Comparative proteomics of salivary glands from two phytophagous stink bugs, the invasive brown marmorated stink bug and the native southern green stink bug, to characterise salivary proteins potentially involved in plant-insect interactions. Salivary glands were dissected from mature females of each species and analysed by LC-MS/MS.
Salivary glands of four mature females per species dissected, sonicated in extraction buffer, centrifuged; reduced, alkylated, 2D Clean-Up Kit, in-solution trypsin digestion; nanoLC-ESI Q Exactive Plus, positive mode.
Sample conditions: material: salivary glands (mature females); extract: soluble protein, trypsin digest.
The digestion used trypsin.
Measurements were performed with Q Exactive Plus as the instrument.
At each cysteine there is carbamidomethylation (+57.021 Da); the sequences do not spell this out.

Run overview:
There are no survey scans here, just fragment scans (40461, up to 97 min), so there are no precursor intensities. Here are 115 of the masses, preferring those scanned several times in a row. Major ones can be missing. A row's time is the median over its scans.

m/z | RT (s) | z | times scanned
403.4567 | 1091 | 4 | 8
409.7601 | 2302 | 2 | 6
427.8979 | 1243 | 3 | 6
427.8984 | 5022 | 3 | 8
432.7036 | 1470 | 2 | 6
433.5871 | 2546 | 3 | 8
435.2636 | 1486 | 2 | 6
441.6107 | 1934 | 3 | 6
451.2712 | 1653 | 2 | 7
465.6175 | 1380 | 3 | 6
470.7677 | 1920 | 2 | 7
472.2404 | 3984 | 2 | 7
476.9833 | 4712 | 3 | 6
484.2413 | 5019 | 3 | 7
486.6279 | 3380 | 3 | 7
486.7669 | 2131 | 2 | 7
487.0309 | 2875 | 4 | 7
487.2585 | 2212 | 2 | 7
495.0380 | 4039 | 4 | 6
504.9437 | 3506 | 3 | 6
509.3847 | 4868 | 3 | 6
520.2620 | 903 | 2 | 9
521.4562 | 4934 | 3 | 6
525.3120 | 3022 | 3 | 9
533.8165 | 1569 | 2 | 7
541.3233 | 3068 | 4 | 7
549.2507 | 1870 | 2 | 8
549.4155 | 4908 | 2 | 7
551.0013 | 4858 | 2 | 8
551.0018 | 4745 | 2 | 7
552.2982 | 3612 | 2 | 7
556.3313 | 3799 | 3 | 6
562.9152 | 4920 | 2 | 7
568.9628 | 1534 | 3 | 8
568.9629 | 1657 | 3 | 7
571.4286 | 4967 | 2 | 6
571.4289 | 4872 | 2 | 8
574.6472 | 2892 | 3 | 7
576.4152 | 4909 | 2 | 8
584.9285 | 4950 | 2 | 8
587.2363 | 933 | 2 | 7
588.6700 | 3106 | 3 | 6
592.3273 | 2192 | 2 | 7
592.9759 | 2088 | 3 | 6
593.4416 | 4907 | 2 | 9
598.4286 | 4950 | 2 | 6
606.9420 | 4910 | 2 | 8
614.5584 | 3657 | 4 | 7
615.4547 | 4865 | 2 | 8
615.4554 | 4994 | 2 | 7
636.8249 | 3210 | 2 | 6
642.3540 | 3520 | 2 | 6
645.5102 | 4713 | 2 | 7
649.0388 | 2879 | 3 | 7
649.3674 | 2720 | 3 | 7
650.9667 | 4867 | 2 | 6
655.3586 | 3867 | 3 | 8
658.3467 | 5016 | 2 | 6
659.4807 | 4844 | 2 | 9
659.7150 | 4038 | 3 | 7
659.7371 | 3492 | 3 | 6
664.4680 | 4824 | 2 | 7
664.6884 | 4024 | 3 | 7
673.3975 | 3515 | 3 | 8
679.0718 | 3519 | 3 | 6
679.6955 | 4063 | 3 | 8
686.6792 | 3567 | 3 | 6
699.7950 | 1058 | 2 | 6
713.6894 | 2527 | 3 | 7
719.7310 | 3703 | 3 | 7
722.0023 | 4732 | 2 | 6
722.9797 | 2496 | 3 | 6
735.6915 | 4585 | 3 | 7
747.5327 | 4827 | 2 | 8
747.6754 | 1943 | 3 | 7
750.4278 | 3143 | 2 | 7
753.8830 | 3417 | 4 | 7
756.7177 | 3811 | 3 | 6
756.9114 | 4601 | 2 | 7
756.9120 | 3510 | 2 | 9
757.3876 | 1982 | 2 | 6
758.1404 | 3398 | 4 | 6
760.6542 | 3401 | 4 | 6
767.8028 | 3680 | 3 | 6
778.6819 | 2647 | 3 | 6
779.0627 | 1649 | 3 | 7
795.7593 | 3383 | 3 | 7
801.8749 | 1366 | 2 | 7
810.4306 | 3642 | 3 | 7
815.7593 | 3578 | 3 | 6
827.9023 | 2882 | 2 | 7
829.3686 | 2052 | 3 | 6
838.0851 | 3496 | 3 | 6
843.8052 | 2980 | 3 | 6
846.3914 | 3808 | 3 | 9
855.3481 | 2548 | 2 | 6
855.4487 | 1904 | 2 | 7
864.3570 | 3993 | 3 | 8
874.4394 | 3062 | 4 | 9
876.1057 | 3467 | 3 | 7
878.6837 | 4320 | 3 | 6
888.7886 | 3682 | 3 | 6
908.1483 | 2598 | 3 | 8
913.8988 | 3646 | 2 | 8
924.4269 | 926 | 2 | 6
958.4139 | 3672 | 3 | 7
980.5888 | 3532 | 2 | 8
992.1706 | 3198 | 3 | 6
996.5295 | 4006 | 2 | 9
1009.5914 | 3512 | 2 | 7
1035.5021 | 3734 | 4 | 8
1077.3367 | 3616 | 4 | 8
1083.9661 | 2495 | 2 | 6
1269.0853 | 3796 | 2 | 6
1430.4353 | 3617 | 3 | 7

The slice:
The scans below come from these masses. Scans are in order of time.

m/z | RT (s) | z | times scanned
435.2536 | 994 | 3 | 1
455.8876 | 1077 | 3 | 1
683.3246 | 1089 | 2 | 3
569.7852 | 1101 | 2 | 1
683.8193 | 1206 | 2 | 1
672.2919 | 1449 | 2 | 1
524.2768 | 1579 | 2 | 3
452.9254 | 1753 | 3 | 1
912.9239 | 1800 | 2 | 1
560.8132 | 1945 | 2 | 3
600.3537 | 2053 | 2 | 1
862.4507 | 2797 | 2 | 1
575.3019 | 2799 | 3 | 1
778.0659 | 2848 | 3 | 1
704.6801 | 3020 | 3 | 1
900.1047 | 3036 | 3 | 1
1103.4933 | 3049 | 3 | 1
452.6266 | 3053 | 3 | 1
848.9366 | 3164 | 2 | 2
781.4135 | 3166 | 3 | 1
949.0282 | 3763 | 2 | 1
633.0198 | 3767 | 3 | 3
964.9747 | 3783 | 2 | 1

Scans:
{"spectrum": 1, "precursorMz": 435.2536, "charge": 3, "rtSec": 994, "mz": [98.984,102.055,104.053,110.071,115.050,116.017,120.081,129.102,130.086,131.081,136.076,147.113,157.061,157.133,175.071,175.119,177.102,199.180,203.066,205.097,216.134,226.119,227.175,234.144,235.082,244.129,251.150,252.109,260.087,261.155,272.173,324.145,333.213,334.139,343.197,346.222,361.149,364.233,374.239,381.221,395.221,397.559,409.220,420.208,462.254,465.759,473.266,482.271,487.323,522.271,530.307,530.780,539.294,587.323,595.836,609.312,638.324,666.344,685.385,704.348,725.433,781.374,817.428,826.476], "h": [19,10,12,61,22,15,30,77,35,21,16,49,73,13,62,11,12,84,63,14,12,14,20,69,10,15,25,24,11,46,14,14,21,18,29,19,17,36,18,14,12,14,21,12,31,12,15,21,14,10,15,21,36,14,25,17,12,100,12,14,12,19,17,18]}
Peaks accounted for:
147.113	y1
261.155	y2
131.081	y2++
374.239	y3
487.323	y4
725.433	y6
826.476	y7
482.271	y8++
539.294	y9++
595.836	y10++
397.559	y10+++
227.175	b2
817.428	b7
409.220	b7++
465.759	b8++
129.102	y1-H2O
130.086	y1-NH3
244.129	y2-NH3
473.266	y8-H2O++
530.780	y9-NH3++
587.323	y10-NH3++
199.180	a2
364.233	internal HLI
110.071	Imm-H
Best match: LLNHTTHLINK
Assignment confidence: high, 99%
Probable co-eluting peptide: SDGFEVSK (2+), giving b2 203.066, y2 234.144, b3 260.087, y3 333.213, y4 462.254, y6 666.344, y7 781.374

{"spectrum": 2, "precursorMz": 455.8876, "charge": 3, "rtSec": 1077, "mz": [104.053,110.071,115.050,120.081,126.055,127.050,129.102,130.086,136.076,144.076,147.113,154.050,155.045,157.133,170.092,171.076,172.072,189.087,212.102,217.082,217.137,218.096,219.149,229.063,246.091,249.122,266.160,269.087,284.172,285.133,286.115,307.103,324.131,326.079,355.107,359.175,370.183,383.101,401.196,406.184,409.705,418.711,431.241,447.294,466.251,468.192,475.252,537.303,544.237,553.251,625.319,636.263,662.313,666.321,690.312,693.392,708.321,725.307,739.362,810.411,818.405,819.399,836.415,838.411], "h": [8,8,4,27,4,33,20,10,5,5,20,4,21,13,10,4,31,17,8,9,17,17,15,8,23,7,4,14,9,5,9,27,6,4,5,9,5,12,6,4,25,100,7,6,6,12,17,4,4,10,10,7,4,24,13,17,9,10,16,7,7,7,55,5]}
Peaks accounted for:
147.113	y1
284.172	y2
431.241	y3
625.319	y5
739.362	y6
370.183	y6++
836.415	y7
418.711	y7++
475.252	y8++
172.072	b2
286.115	b3
129.102	y1-H2O
130.086	y1-NH3
266.160	y2-H2O
155.045	b2-NH3
269.087	b3-NH3
144.076	a2
212.102	internal PN
218.096	internal NM-CO
246.091	internal NM
285.133	internal HF
359.175	internal NMI
406.184	internal PNGH
553.251	internal PNGHF
690.312	internal PNGHFH
104.053	Imm-M
110.071	Imm-H
120.081	Imm-F
Best match: GNNMIPNGHFHK
Assignment confidence: high, 99%

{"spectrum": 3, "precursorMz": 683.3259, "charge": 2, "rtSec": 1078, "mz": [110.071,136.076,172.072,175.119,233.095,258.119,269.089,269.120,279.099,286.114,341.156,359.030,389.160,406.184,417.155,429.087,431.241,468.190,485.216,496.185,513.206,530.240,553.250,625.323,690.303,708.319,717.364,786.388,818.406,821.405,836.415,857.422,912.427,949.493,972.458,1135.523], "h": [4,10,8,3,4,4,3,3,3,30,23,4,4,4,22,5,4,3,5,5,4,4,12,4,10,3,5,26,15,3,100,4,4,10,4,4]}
The same neutral mass as scan 2, at another charge and at about the same time. Shared peaks include that scan's b2, b3, y3, y5 and y7.
Peaks accounted for:
431.241	y3
625.323	y5
836.415	y7
949.493	y8
172.072	b2
286.114	b3
417.155	b4
530.240	b5
269.089	b3-NH3
513.206	b5-NH3
258.119	a3
389.160	a4
406.184	internal PNGH
553.250	internal PNGHF
110.071	Imm-H
Best match: GNNMIPNGHFHK
Assignment confidence: high, 99%

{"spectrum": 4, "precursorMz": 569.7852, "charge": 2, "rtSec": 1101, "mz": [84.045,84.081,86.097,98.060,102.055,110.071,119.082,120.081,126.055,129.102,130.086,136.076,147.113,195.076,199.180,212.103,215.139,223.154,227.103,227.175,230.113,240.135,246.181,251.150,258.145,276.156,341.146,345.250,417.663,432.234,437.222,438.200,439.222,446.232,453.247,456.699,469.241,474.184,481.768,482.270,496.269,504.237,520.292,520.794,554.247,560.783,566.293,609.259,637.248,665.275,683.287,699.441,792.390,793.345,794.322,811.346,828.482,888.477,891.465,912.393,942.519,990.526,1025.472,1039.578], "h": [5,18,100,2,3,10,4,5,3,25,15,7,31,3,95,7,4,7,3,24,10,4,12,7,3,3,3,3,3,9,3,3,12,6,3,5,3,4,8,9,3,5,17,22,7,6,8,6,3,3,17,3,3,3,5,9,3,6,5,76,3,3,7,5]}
Peaks accounted for:
147.113	y1
276.156	y2
439.222	y3
554.247	y4
683.287	y5
811.346	y6
912.393	y7
456.699	y7++
1025.472	y8
227.175	b2
129.102	y1-H2O
130.086	y1-NH3
258.145	y2-H2O
665.275	y5-H2O
794.322	y6-NH3
504.237	y8-H2O++
199.180	a2
560.783	p-H2O++
212.103	internal TQ-H2O
215.139	internal IT
230.113	internal TQ
474.184	internal TQED
84.045	Imm-E-H2O
84.081	Imm-K-NH3
86.097	Imm-L/I
102.055	Imm-E
136.076	Imm-Y
Best match: LITQEDYEK
Assignment confidence: high, 99%

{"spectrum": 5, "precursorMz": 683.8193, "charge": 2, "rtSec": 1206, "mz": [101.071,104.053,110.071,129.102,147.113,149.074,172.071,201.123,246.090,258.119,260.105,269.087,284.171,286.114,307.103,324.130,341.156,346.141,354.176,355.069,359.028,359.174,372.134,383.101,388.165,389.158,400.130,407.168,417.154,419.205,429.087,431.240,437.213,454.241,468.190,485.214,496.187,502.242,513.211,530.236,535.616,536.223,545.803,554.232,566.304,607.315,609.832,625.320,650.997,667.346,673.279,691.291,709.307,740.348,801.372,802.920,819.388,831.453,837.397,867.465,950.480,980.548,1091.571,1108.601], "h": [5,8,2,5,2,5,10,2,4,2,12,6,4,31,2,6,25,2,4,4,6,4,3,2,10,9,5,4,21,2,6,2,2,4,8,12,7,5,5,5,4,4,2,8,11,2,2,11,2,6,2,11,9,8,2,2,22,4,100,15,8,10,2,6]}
Relative to scan 2, this peptide measures about 0.98 Da heavier. The peaks in common include scan 2's b2, b3, y1, y2, y3 and y5. Shifted by that mass, divided by the ion's charge: scan 2's y6 to 740.348, y7 to 837.397, y7++ to 419.205.
Peaks accounted for:
147.113	y1
284.171	y2
431.240	y3
625.320	y5
740.348	y6
837.397	y7
419.205	y7++
950.480	y8
172.071	b2
286.114	b3
417.154	b4
530.236	b5
129.102	y1-H2O
269.087	b3-NH3
400.130	b4-NH3
513.211	b5-NH3
258.119	a3
389.158	a4
502.242	a5
246.090	internal NM
359.174	internal NMI
407.168	internal PN(deam)GH
554.232	internal PN(deam)GHF
691.291	internal PN(deam)GHFH
104.053	Imm-M
110.071	Imm-H
Best match: GNNMIPN(deam)GHFHK
Assignment confidence: high, 99%

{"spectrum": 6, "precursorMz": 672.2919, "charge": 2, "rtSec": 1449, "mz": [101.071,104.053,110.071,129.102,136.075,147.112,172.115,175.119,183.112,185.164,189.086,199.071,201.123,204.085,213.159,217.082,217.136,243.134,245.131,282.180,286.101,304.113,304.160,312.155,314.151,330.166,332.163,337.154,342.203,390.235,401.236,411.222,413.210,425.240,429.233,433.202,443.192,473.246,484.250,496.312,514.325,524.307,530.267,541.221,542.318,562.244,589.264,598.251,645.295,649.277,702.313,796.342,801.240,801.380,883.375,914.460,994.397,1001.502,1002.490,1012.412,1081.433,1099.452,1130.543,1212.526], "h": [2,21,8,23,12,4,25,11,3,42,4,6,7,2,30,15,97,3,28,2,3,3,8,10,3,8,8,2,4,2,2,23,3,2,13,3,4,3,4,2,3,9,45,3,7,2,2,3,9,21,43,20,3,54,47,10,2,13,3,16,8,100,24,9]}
Peaks accounted for:
175.119	y1
304.160	y2
433.202	y3
562.244	y4
649.277	y5
796.342	y6
883.375	y7
1012.412	y8
1099.452	y9
1212.526	y10
245.131	b2
332.163	b3
994.397	y8-H2O
1081.433	y9-H2O
541.221	y9-H2O++
598.251	y10-NH3++
314.151	b3-H2O
443.192	b4-H2O
217.136	a2
183.112	internal LS-H2O
189.086	internal SE-CO
199.071	internal SE-H2O
201.123	internal LS
217.082	internal SE
286.101	internal SES-H2O
304.113	internal SES
312.155	internal LSE-H2O
330.166	internal LSE
104.053	Imm-M
Best match: MLSESFSEEER
Assignment confidence: high, 99%

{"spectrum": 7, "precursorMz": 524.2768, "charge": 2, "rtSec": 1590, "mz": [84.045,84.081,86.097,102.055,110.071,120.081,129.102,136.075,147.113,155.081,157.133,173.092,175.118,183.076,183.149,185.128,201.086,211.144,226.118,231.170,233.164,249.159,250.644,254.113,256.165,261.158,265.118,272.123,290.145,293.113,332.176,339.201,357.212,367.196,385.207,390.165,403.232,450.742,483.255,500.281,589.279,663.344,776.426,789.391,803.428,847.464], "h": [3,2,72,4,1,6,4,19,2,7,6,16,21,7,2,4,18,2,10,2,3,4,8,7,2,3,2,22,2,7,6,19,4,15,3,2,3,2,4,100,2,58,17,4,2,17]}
Peaks accounted for:
175.118	y1
290.145	y2
403.232	y3
500.281	y4
250.644	y4++
663.344	y5
332.176	y5++
776.426	y6
847.464	y7
201.086	b2
272.123	b3
385.207	b4
483.255	y4-NH3
183.076	b2-H2O
254.113	b3-H2O
367.196	b4-H2O
102.055	a1
173.092	a2
357.212	a4
157.133	internal AL-CO
183.149	internal PI-CO
185.128	internal AL
211.144	internal PI
256.165	internal AAL
84.045	Imm-E-H2O
86.097	Imm-L/I
136.075	Imm-Y
Best match: EAALYPIDR
Assignment confidence: high, 99%

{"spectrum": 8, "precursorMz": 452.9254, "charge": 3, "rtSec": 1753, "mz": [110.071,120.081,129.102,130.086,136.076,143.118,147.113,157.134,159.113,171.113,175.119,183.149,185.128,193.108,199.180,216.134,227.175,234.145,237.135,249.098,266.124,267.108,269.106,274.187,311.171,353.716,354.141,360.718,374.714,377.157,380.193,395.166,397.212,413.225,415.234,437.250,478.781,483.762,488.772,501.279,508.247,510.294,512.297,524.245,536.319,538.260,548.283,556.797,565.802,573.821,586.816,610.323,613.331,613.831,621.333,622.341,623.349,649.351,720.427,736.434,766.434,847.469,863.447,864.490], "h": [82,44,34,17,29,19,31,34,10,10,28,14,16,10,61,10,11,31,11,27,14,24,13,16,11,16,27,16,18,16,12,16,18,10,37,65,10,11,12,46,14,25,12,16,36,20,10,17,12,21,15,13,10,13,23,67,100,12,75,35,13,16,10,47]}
Peaks accounted for:
147.113	y1
234.145	y2
397.212	y3
510.294	y4
720.427	y6
360.718	y6++
478.781	y8++
586.816	y10++
622.341	y11++
185.128	b2
538.260	b5
847.469	b8
129.102	y1-H2O
130.086	y1-NH3
216.134	y2-H2O
613.331	y11-H2O++
613.831	y11-NH3++
415.234	b8-H2O++
157.134	a2
354.141	internal TDH
110.071	Imm-H
136.076	Imm-Y
Best match: LATDHVPILYSK
Assignment confidence: fairly high, 90%

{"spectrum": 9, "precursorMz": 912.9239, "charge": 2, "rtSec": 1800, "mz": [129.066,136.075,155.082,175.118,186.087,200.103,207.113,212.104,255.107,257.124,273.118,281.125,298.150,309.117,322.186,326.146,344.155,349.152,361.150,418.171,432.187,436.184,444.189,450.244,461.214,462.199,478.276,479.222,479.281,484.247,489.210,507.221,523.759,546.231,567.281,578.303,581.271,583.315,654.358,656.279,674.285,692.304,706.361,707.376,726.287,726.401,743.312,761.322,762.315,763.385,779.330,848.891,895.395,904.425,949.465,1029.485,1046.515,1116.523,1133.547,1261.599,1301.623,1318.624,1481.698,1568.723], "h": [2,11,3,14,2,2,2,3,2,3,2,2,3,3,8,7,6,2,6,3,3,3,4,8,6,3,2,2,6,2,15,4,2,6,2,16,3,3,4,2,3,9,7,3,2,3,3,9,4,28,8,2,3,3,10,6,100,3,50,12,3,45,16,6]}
Peaks accounted for: -
Best match: unassigned

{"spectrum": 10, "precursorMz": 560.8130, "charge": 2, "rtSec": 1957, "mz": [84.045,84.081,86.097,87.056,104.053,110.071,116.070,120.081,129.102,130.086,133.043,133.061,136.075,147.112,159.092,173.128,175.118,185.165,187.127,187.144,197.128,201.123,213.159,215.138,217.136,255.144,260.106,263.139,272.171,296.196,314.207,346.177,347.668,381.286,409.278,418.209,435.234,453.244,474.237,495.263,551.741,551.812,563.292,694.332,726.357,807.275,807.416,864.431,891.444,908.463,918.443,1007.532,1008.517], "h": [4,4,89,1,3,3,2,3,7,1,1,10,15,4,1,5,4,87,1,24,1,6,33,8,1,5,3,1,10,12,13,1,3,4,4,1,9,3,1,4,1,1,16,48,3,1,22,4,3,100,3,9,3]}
Peaks accounted for:
175.118	y1
272.171	y2
435.234	y3
563.292	y4
694.332	y5
347.668	y5++
807.416	y6
908.463	y7
1007.532	y8
213.159	b2
314.207	b3
255.144	y2-NH3
418.209	y3-NH3
891.444	y7-NH3
495.263	y8-H2O++
296.196	b3-H2O
409.278	b4-H2O
185.165	a2
551.812	p-H2O++
173.128	internal VT-CO
187.144	internal TI-CO
197.128	internal TI-H2O
201.123	internal VT
215.138	internal TI
260.106	internal MQ
346.177	internal TIM
474.237	internal TIMQ
84.045	Imm-Q-NH3
86.097	Imm-L/I
104.053	Imm-M
136.075	Imm-Y
Best match: IVTIMQYPR
Assignment confidence: high, 99%

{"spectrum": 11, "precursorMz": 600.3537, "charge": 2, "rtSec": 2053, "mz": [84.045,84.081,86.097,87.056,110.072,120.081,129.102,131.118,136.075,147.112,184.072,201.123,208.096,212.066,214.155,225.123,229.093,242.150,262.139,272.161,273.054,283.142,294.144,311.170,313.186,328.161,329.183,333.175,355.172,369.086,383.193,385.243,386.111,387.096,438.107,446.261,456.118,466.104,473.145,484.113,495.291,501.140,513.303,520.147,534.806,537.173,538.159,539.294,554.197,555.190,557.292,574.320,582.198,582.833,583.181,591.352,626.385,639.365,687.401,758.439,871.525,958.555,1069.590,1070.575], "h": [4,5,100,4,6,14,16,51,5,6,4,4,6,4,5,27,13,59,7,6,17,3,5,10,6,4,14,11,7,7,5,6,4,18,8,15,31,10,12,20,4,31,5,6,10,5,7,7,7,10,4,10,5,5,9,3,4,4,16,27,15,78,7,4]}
Peaks accounted for:
147.112	y1
262.139	y2
333.175	y3
446.261	y4
574.320	y5
687.401	y6
758.439	y7
871.525	y8
958.555	y9
242.150	b2
329.183	b3
513.303	b5
626.385	b6
129.102	y1-H2O
557.292	y5-NH3
1069.590	y10-NH3
534.806	y10-H2O++
225.123	b2-NH3
311.170	b3-H2O
495.291	b5-H2O
214.155	a2
591.352	p-H2O++
201.123	internal SL
272.161	internal SLA
313.186	internal ALQ
385.243	internal SLAL
84.045	Imm-Q-NH3
84.081	Imm-K-NH3
86.097	Imm-L/I
Best match: LQSLALQLADK
Assignment confidence: high, 99%

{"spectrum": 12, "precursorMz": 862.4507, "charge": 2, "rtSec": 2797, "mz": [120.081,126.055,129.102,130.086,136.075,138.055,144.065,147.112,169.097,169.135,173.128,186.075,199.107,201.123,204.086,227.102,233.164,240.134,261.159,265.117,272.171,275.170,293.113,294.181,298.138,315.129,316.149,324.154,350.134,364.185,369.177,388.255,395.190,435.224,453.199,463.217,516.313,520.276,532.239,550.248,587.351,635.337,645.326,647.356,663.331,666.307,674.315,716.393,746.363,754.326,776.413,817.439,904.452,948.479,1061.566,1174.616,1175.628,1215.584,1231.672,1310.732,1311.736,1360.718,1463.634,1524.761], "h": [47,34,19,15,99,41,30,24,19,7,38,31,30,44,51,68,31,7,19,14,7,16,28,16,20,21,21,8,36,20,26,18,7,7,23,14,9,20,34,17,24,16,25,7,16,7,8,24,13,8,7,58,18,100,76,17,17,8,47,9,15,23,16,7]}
Peaks accounted for:
147.112	y1
275.170	y2
388.255	y3
516.313	y4
587.351	y5
716.393	y6
817.439	y7
948.479	y8
1061.566	y9
1231.672	y11
1360.718	y12
201.123	b2
364.185	b3
550.248	b5
663.331	b6
776.413	b7
129.102	y1-H2O
130.086	y1-NH3
532.239	b5-H2O
645.326	b6-H2O
173.128	a2
635.337	a6
265.117	internal YE-CO
293.113	internal YE
350.134	internal YEG
463.217	internal LYEG
136.075	Imm-Y
Best match: SLYEGLIMTEAQLQK
Assignment confidence: high, 99%

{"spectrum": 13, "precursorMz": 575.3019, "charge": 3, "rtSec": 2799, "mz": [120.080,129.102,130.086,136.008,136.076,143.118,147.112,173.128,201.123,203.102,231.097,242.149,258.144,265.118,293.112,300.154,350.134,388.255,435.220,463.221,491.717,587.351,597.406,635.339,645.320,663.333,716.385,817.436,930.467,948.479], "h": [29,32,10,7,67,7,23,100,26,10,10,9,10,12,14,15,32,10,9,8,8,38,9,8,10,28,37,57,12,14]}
The same neutral mass as scan 12, at another charge and at about the same time. Shared peaks include scan 12's b2, b6, y1, y3, y5, y6, y7 and y8.
Peaks accounted for:
147.112	y1
388.255	y3
587.351	y5
716.385	y6
817.436	y7
948.479	y8
201.123	b2
663.333	b6
129.102	y1-H2O
130.086	y1-NH3
258.144	y2-NH3
930.467	y8-H2O
645.320	b6-H2O
173.128	a2
635.339	a6
203.102	internal TE-CO
231.097	internal TE
242.149	internal QL
265.118	internal YE-CO
293.112	internal YE
300.154	internal EGL
350.134	internal YEG
463.221	internal LYEG
136.076	Imm-Y
Best match: SLYEGLIMTEAQLQK
Assignment confidence: high, 99%

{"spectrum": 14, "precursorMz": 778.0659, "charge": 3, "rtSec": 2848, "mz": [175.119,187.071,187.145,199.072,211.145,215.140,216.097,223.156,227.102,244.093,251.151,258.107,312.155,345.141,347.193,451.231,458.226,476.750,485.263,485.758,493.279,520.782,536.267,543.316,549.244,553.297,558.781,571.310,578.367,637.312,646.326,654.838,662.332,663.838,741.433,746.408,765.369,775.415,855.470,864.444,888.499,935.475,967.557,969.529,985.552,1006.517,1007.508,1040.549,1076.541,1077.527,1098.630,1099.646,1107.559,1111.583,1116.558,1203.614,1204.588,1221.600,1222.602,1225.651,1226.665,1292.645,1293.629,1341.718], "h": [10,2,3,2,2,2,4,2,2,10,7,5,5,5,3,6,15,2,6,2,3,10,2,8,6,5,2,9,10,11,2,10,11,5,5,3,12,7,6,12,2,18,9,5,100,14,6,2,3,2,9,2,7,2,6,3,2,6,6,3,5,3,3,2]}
Peaks accounted for:
175.119	y1
451.231	y3
637.312	y4
765.369	y5
864.444	y6
935.475	y7
1006.517	y8
1107.559	y9
1221.600	y10
1292.645	y11
251.151	b2
578.367	b5
741.433	b6
855.470	b7
969.529	b8
485.263	b8++
1040.549	b9
520.782	b9++
1111.583	b10
1225.651	b11
663.838	b12++
1204.588	y10-NH3
476.750	b8-NH3++
654.838	b12-H2O++
775.415	b15-H2O++
223.156	a2
187.145	internal IT-CO
215.140	internal IT
216.097	internal NT
1222.602	y10 iso1
Best match: HLITLYNNAANTAAVQWFER
Assignment confidence: high, 99%

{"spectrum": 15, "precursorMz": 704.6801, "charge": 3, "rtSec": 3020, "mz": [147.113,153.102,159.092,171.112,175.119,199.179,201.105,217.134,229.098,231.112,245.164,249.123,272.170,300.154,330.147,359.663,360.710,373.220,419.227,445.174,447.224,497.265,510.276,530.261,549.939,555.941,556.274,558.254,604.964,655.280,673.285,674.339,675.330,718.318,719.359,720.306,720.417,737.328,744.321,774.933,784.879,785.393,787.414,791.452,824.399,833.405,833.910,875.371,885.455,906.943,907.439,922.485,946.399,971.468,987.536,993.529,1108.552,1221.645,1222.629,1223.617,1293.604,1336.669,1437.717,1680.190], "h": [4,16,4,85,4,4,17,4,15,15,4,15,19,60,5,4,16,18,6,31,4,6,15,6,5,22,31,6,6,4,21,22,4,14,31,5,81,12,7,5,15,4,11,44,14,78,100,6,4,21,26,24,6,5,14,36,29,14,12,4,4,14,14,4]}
Peaks accounted for:
175.119	y1
272.170	y2
373.220	y3
510.276	y4
720.417	y6
360.710	y6++
791.452	y7
922.485	y8
993.529	y9
497.265	y9++
1108.552	y10
1221.645	y11
1336.669	y12
1437.717	y13
719.359	y13++
784.879	y14++
833.405	y15++
906.943	y16++
604.964	y16+++
971.468	y17++
171.112	b2
300.154	b3
447.224	b4
675.330	b6
824.399	y15-H2O++
153.102	b2-H2O
419.227	a4
201.105	internal PM-CO
229.098	internal PM
330.147	internal PMT
445.174	internal PMTD
673.285	internal PMTDLD
833.910	y15++ iso1
907.439	y16++ iso1
Best match: GIEFPMTDLDAMAPIHTPR
Assignment confidence: high, 99%

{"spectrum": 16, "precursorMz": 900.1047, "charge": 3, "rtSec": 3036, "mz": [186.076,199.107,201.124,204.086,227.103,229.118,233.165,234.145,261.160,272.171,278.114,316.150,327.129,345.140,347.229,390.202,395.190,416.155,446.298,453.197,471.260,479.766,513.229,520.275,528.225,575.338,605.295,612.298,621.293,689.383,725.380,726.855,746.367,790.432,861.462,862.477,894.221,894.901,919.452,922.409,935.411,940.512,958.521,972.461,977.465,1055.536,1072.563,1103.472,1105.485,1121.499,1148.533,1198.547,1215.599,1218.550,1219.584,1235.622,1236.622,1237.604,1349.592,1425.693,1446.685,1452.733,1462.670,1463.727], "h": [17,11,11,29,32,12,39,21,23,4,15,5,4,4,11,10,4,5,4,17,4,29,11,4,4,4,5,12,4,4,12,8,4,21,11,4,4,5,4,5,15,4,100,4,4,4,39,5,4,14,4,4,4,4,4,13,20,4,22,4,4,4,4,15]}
Peaks accounted for:
234.145	y2
347.229	y3
446.298	y4
575.338	y5
689.383	y6
790.432	y7
861.462	y8
958.521	y9
479.766	y9++
1072.563	y10
1235.622	y11
1463.727	y13
261.160	b2
390.202	b3
605.295	b5
935.411	b8
1121.499	b9
1349.592	b11
1462.670	b12
940.512	y9-H2O
1055.536	y10-NH3
1103.472	b9-H2O
233.165	a2
201.124	internal IS
229.118	internal ID
278.114	internal YN
327.129	internal ESQ-H2O
345.140	internal ESQ
416.155	internal NDW
513.229	internal PATNE
612.298	internal PATNEV
1236.622	y11 iso1
Best match: FIESQTNDWIDLYNPATNEVISK via the M+1 peak
Assignment confidence: high, 99%

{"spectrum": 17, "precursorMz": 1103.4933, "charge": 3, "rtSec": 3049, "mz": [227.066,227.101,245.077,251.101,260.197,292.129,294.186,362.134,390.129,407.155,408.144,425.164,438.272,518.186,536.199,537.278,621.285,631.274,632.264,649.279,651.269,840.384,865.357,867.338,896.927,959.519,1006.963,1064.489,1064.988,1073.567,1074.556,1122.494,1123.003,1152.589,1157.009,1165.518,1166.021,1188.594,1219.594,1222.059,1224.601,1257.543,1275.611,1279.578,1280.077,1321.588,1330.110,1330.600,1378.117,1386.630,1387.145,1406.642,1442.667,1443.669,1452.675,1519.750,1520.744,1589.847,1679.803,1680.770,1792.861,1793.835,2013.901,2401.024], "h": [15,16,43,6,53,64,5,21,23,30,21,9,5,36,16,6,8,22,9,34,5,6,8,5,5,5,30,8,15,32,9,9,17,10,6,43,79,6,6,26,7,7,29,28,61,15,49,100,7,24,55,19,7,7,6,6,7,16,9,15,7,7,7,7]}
Peaks accounted for:
260.197	y2
959.519	y8
1073.567	y9
537.278	y9++
1188.594	y10
1275.611	y11
1406.642	y12
1519.750	y13
1679.803	y14
840.384	y14++
1792.861	y15
896.927	y15++
1006.963	y17++
1064.489	y18++
1165.518	y20++
1222.059	y21++
1279.578	y22++
1330.110	y23++
1386.630	y24++
245.077	b2
408.144	b3
536.199	b4
649.279	b5
865.357	b7
1157.009	y20-NH3++
1321.588	y23-NH3++
1378.117	y24-NH3++
227.066	b2-H2O
390.129	b3-H2O
518.186	b4-H2O
631.274	b5-H2O
632.264	b5-NH3
621.285	a5
292.129	internal YQ
407.155	internal DYQ
1064.988	y18++ iso1
1166.021	y20++ iso1
1280.077	y22++ iso1
1520.744	y13 iso1
Best match: EDYQLTDISDDGYLCLMSDNGELREDLK via the M+1 peak
Assignment confidence: high, 99%

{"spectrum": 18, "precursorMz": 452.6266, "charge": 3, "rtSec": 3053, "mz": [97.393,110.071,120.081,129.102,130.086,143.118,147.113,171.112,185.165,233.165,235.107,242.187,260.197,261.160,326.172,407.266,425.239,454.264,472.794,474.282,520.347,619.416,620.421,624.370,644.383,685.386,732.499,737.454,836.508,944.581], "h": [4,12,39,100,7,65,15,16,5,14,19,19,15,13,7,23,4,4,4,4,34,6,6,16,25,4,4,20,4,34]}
Peaks accounted for:
147.113	y1
260.197	y2
407.266	y3
520.347	y4
619.416	y5
732.499	y6
944.581	y8
472.794	y8++
171.112	b2
624.370	b6
737.454	b7
129.102	y1-H2O
130.086	y1-NH3
242.187	y2-H2O
143.118	a2
233.165	internal LF-CO
261.160	internal LF
326.172	internal PDL
425.239	internal PDLV
454.264	internal LKPD
685.386	internal PDLVLF
120.081	Imm-F
Best match: GLLKPDLVLFLK
Assignment confidence: high, 99%

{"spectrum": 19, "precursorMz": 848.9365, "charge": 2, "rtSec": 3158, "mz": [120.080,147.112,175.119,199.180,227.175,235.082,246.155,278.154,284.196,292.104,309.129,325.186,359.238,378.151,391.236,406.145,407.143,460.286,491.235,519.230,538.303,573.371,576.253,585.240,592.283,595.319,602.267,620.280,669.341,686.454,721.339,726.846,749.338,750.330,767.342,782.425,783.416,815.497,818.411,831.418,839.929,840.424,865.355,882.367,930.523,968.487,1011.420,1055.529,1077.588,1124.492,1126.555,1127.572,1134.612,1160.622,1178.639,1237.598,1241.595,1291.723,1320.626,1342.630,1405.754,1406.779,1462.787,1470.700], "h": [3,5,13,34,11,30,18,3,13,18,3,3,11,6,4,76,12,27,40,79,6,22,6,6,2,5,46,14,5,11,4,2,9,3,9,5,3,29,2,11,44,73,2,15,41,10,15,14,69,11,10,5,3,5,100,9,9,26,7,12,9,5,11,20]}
Peaks accounted for:
147.112	y1
278.154	y2
391.236	y3
538.303	y4
669.341	y5
782.425	y6
968.487	y8
1055.529	y9
1126.555	y10
1241.595	y11
1342.630	y12
1470.700	y14
227.175	b2
284.196	b3
726.846	y14-H2O++
199.180	a2
839.929	p-H2O++
840.424	p-NH3++
120.080	Imm-F
Best match: IIGATDASGELMFLMK
Assignment confidence: high, 99%

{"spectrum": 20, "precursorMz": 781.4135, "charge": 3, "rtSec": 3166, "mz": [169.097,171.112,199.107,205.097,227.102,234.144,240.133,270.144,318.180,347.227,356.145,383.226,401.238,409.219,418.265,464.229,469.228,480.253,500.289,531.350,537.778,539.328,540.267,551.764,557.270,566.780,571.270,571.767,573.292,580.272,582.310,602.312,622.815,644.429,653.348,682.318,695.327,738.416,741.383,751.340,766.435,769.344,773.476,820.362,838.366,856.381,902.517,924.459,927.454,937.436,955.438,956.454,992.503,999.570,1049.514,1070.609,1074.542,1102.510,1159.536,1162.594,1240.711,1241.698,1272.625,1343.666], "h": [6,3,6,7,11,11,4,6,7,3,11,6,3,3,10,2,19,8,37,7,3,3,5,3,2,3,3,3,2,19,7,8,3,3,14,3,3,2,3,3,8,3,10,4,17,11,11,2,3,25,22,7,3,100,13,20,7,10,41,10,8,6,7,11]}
Peaks accounted for:
234.144	y2
347.227	y3
418.265	y4
531.350	y5
644.429	y6
773.476	y7
902.517	y8
999.570	y9
500.289	y9++
1070.609	y10
1240.711	y12
409.219	b4
480.253	b5
682.318	b7
769.344	b8
856.381	b9
955.438	b10
1102.510	b11
551.764	b11++
1159.536	b12
580.272	b12++
1272.625	b13
1343.666	b14
401.238	y4-NH3
751.340	b8-H2O
838.366	b9-H2O
937.436	b10-H2O
571.270	b12-H2O++
927.454	a10
169.097	internal AP
171.112	internal GL
199.107	internal PE-CO
205.097	internal FG
227.102	internal PE
318.180	internal FGL
356.145	internal PEE
469.228	internal PEEI
582.310	internal PEEII
653.348	internal PEEIIA
571.767	b12-H2O++ iso1
Best match: ASLHASDSSVFGLAPEEIIALSK
Assignment confidence: high, 99%

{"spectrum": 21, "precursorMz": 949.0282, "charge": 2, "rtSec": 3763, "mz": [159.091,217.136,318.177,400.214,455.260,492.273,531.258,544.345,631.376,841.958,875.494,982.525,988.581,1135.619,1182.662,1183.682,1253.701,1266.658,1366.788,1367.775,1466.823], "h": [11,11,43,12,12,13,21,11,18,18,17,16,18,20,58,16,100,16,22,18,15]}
Peaks accounted for:
318.177	y3
544.345	y5
631.376	y6
875.494	y8
988.581	y9
1182.662	y11
1253.701	y12
1366.788	y13
841.958	y16++
400.214	b4
531.258	b5
1135.619	b11
1266.658	b12
Best match: LTANMIAGHLLMSLLGNK
Assignment confidence: high, 99%

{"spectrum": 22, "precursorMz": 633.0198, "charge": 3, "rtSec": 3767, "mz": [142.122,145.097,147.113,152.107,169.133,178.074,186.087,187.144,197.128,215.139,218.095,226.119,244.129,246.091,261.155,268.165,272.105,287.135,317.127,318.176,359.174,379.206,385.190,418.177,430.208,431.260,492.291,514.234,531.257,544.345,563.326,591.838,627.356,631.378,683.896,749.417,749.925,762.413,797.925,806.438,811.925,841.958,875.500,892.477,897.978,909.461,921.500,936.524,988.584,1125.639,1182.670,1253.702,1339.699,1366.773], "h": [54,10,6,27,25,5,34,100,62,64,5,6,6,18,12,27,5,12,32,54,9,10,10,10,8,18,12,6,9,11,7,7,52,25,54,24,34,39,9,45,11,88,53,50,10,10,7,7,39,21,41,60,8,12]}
Same neutral mass as scan 21, at another charge and at about the same time. The peaks in common include scan 21's y5, y6, y8, y9, y11, y12, y13 and y16++.
Peaks accounted for:
147.113	y1
261.155	y2
318.176	y3
431.260	y4
544.345	y5
631.378	y6
762.413	y7
875.500	y8
988.584	y9
1125.639	y10
563.326	y10++
1182.670	y11
591.838	y11++
1253.702	y12
627.356	y12++
1366.773	y13
683.896	y13++
749.417	y14++
806.438	y15++
841.958	y16++
892.477	y17++
215.139	b2
531.257	b5
909.461	b9
244.129	y2-NH3
797.925	y15-NH3++
197.128	b2-H2O
268.165	b3-H2O
514.234	b5-NH3
187.144	a2
186.087	internal AN
218.095	internal NM-CO
246.091	internal NM
287.135	internal TAN
317.127	internal ANM
359.174	internal NMI
379.206	internal IAGH
418.177	internal TANM
749.925	y14++ iso1
Best match: LTANMIAGHLLMSLLGNK
Assignment confidence: high, 99%

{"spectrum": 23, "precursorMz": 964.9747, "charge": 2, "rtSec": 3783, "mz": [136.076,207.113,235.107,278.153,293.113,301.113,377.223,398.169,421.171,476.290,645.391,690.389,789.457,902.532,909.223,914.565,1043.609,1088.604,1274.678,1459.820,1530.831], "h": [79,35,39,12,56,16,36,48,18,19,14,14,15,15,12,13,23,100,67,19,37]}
Peaks accounted for:
278.153	y2
377.223	y3
476.290	y4
690.389	y6
789.457	y7
902.532	y8
1088.604	y10
1274.678	y11
235.107	b2
398.169	b3
207.113	a2
293.113	internal YE
421.171	internal YEQ
136.076	Imm-Y
Best match: SFYEQWGEIVDVVVMK
Assignment confidence: high, 99%

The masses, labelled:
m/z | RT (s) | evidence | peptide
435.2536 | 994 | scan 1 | LLNHTTHLINK
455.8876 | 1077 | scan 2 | GNNMIPNGHFHK
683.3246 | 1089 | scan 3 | GNNMIPNGHFHK
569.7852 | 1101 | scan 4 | LITQEDYEK
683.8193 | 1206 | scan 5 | GNNMIPN(deam)GHFHK
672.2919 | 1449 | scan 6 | MLSESFSEEER
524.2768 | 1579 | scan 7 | EAALYPIDR
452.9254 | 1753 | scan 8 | LATDHVPILYSK
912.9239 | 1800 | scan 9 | unknown
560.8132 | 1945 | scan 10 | IVTIMQYPR
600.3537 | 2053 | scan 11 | LQSLALQLADK
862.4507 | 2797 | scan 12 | SLYEGLIMTEAQLQK
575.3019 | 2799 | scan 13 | SLYEGLIMTEAQLQK
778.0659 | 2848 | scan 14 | HLITLYNNAANTAAVQWFER
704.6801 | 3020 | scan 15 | GIEFPMTDLDAMAPIHTPR
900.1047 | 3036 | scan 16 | FIESQTNDWIDLYNPATNEVISK via the M+1 peak
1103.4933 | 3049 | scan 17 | EDYQLTDISDDGYLCLMSDNGELREDLK via the M+1 peak
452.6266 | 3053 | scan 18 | GLLKPDLVLFLK
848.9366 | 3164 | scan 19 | IIGATDASGELMFLMK
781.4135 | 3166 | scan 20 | ASLHASDSSVFGLAPEEIIALSK
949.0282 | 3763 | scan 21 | LTANMIAGHLLMSLLGNK
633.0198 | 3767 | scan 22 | LTANMIAGHLLMSLLGNK
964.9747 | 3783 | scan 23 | SFYEQWGEIVDVVVMK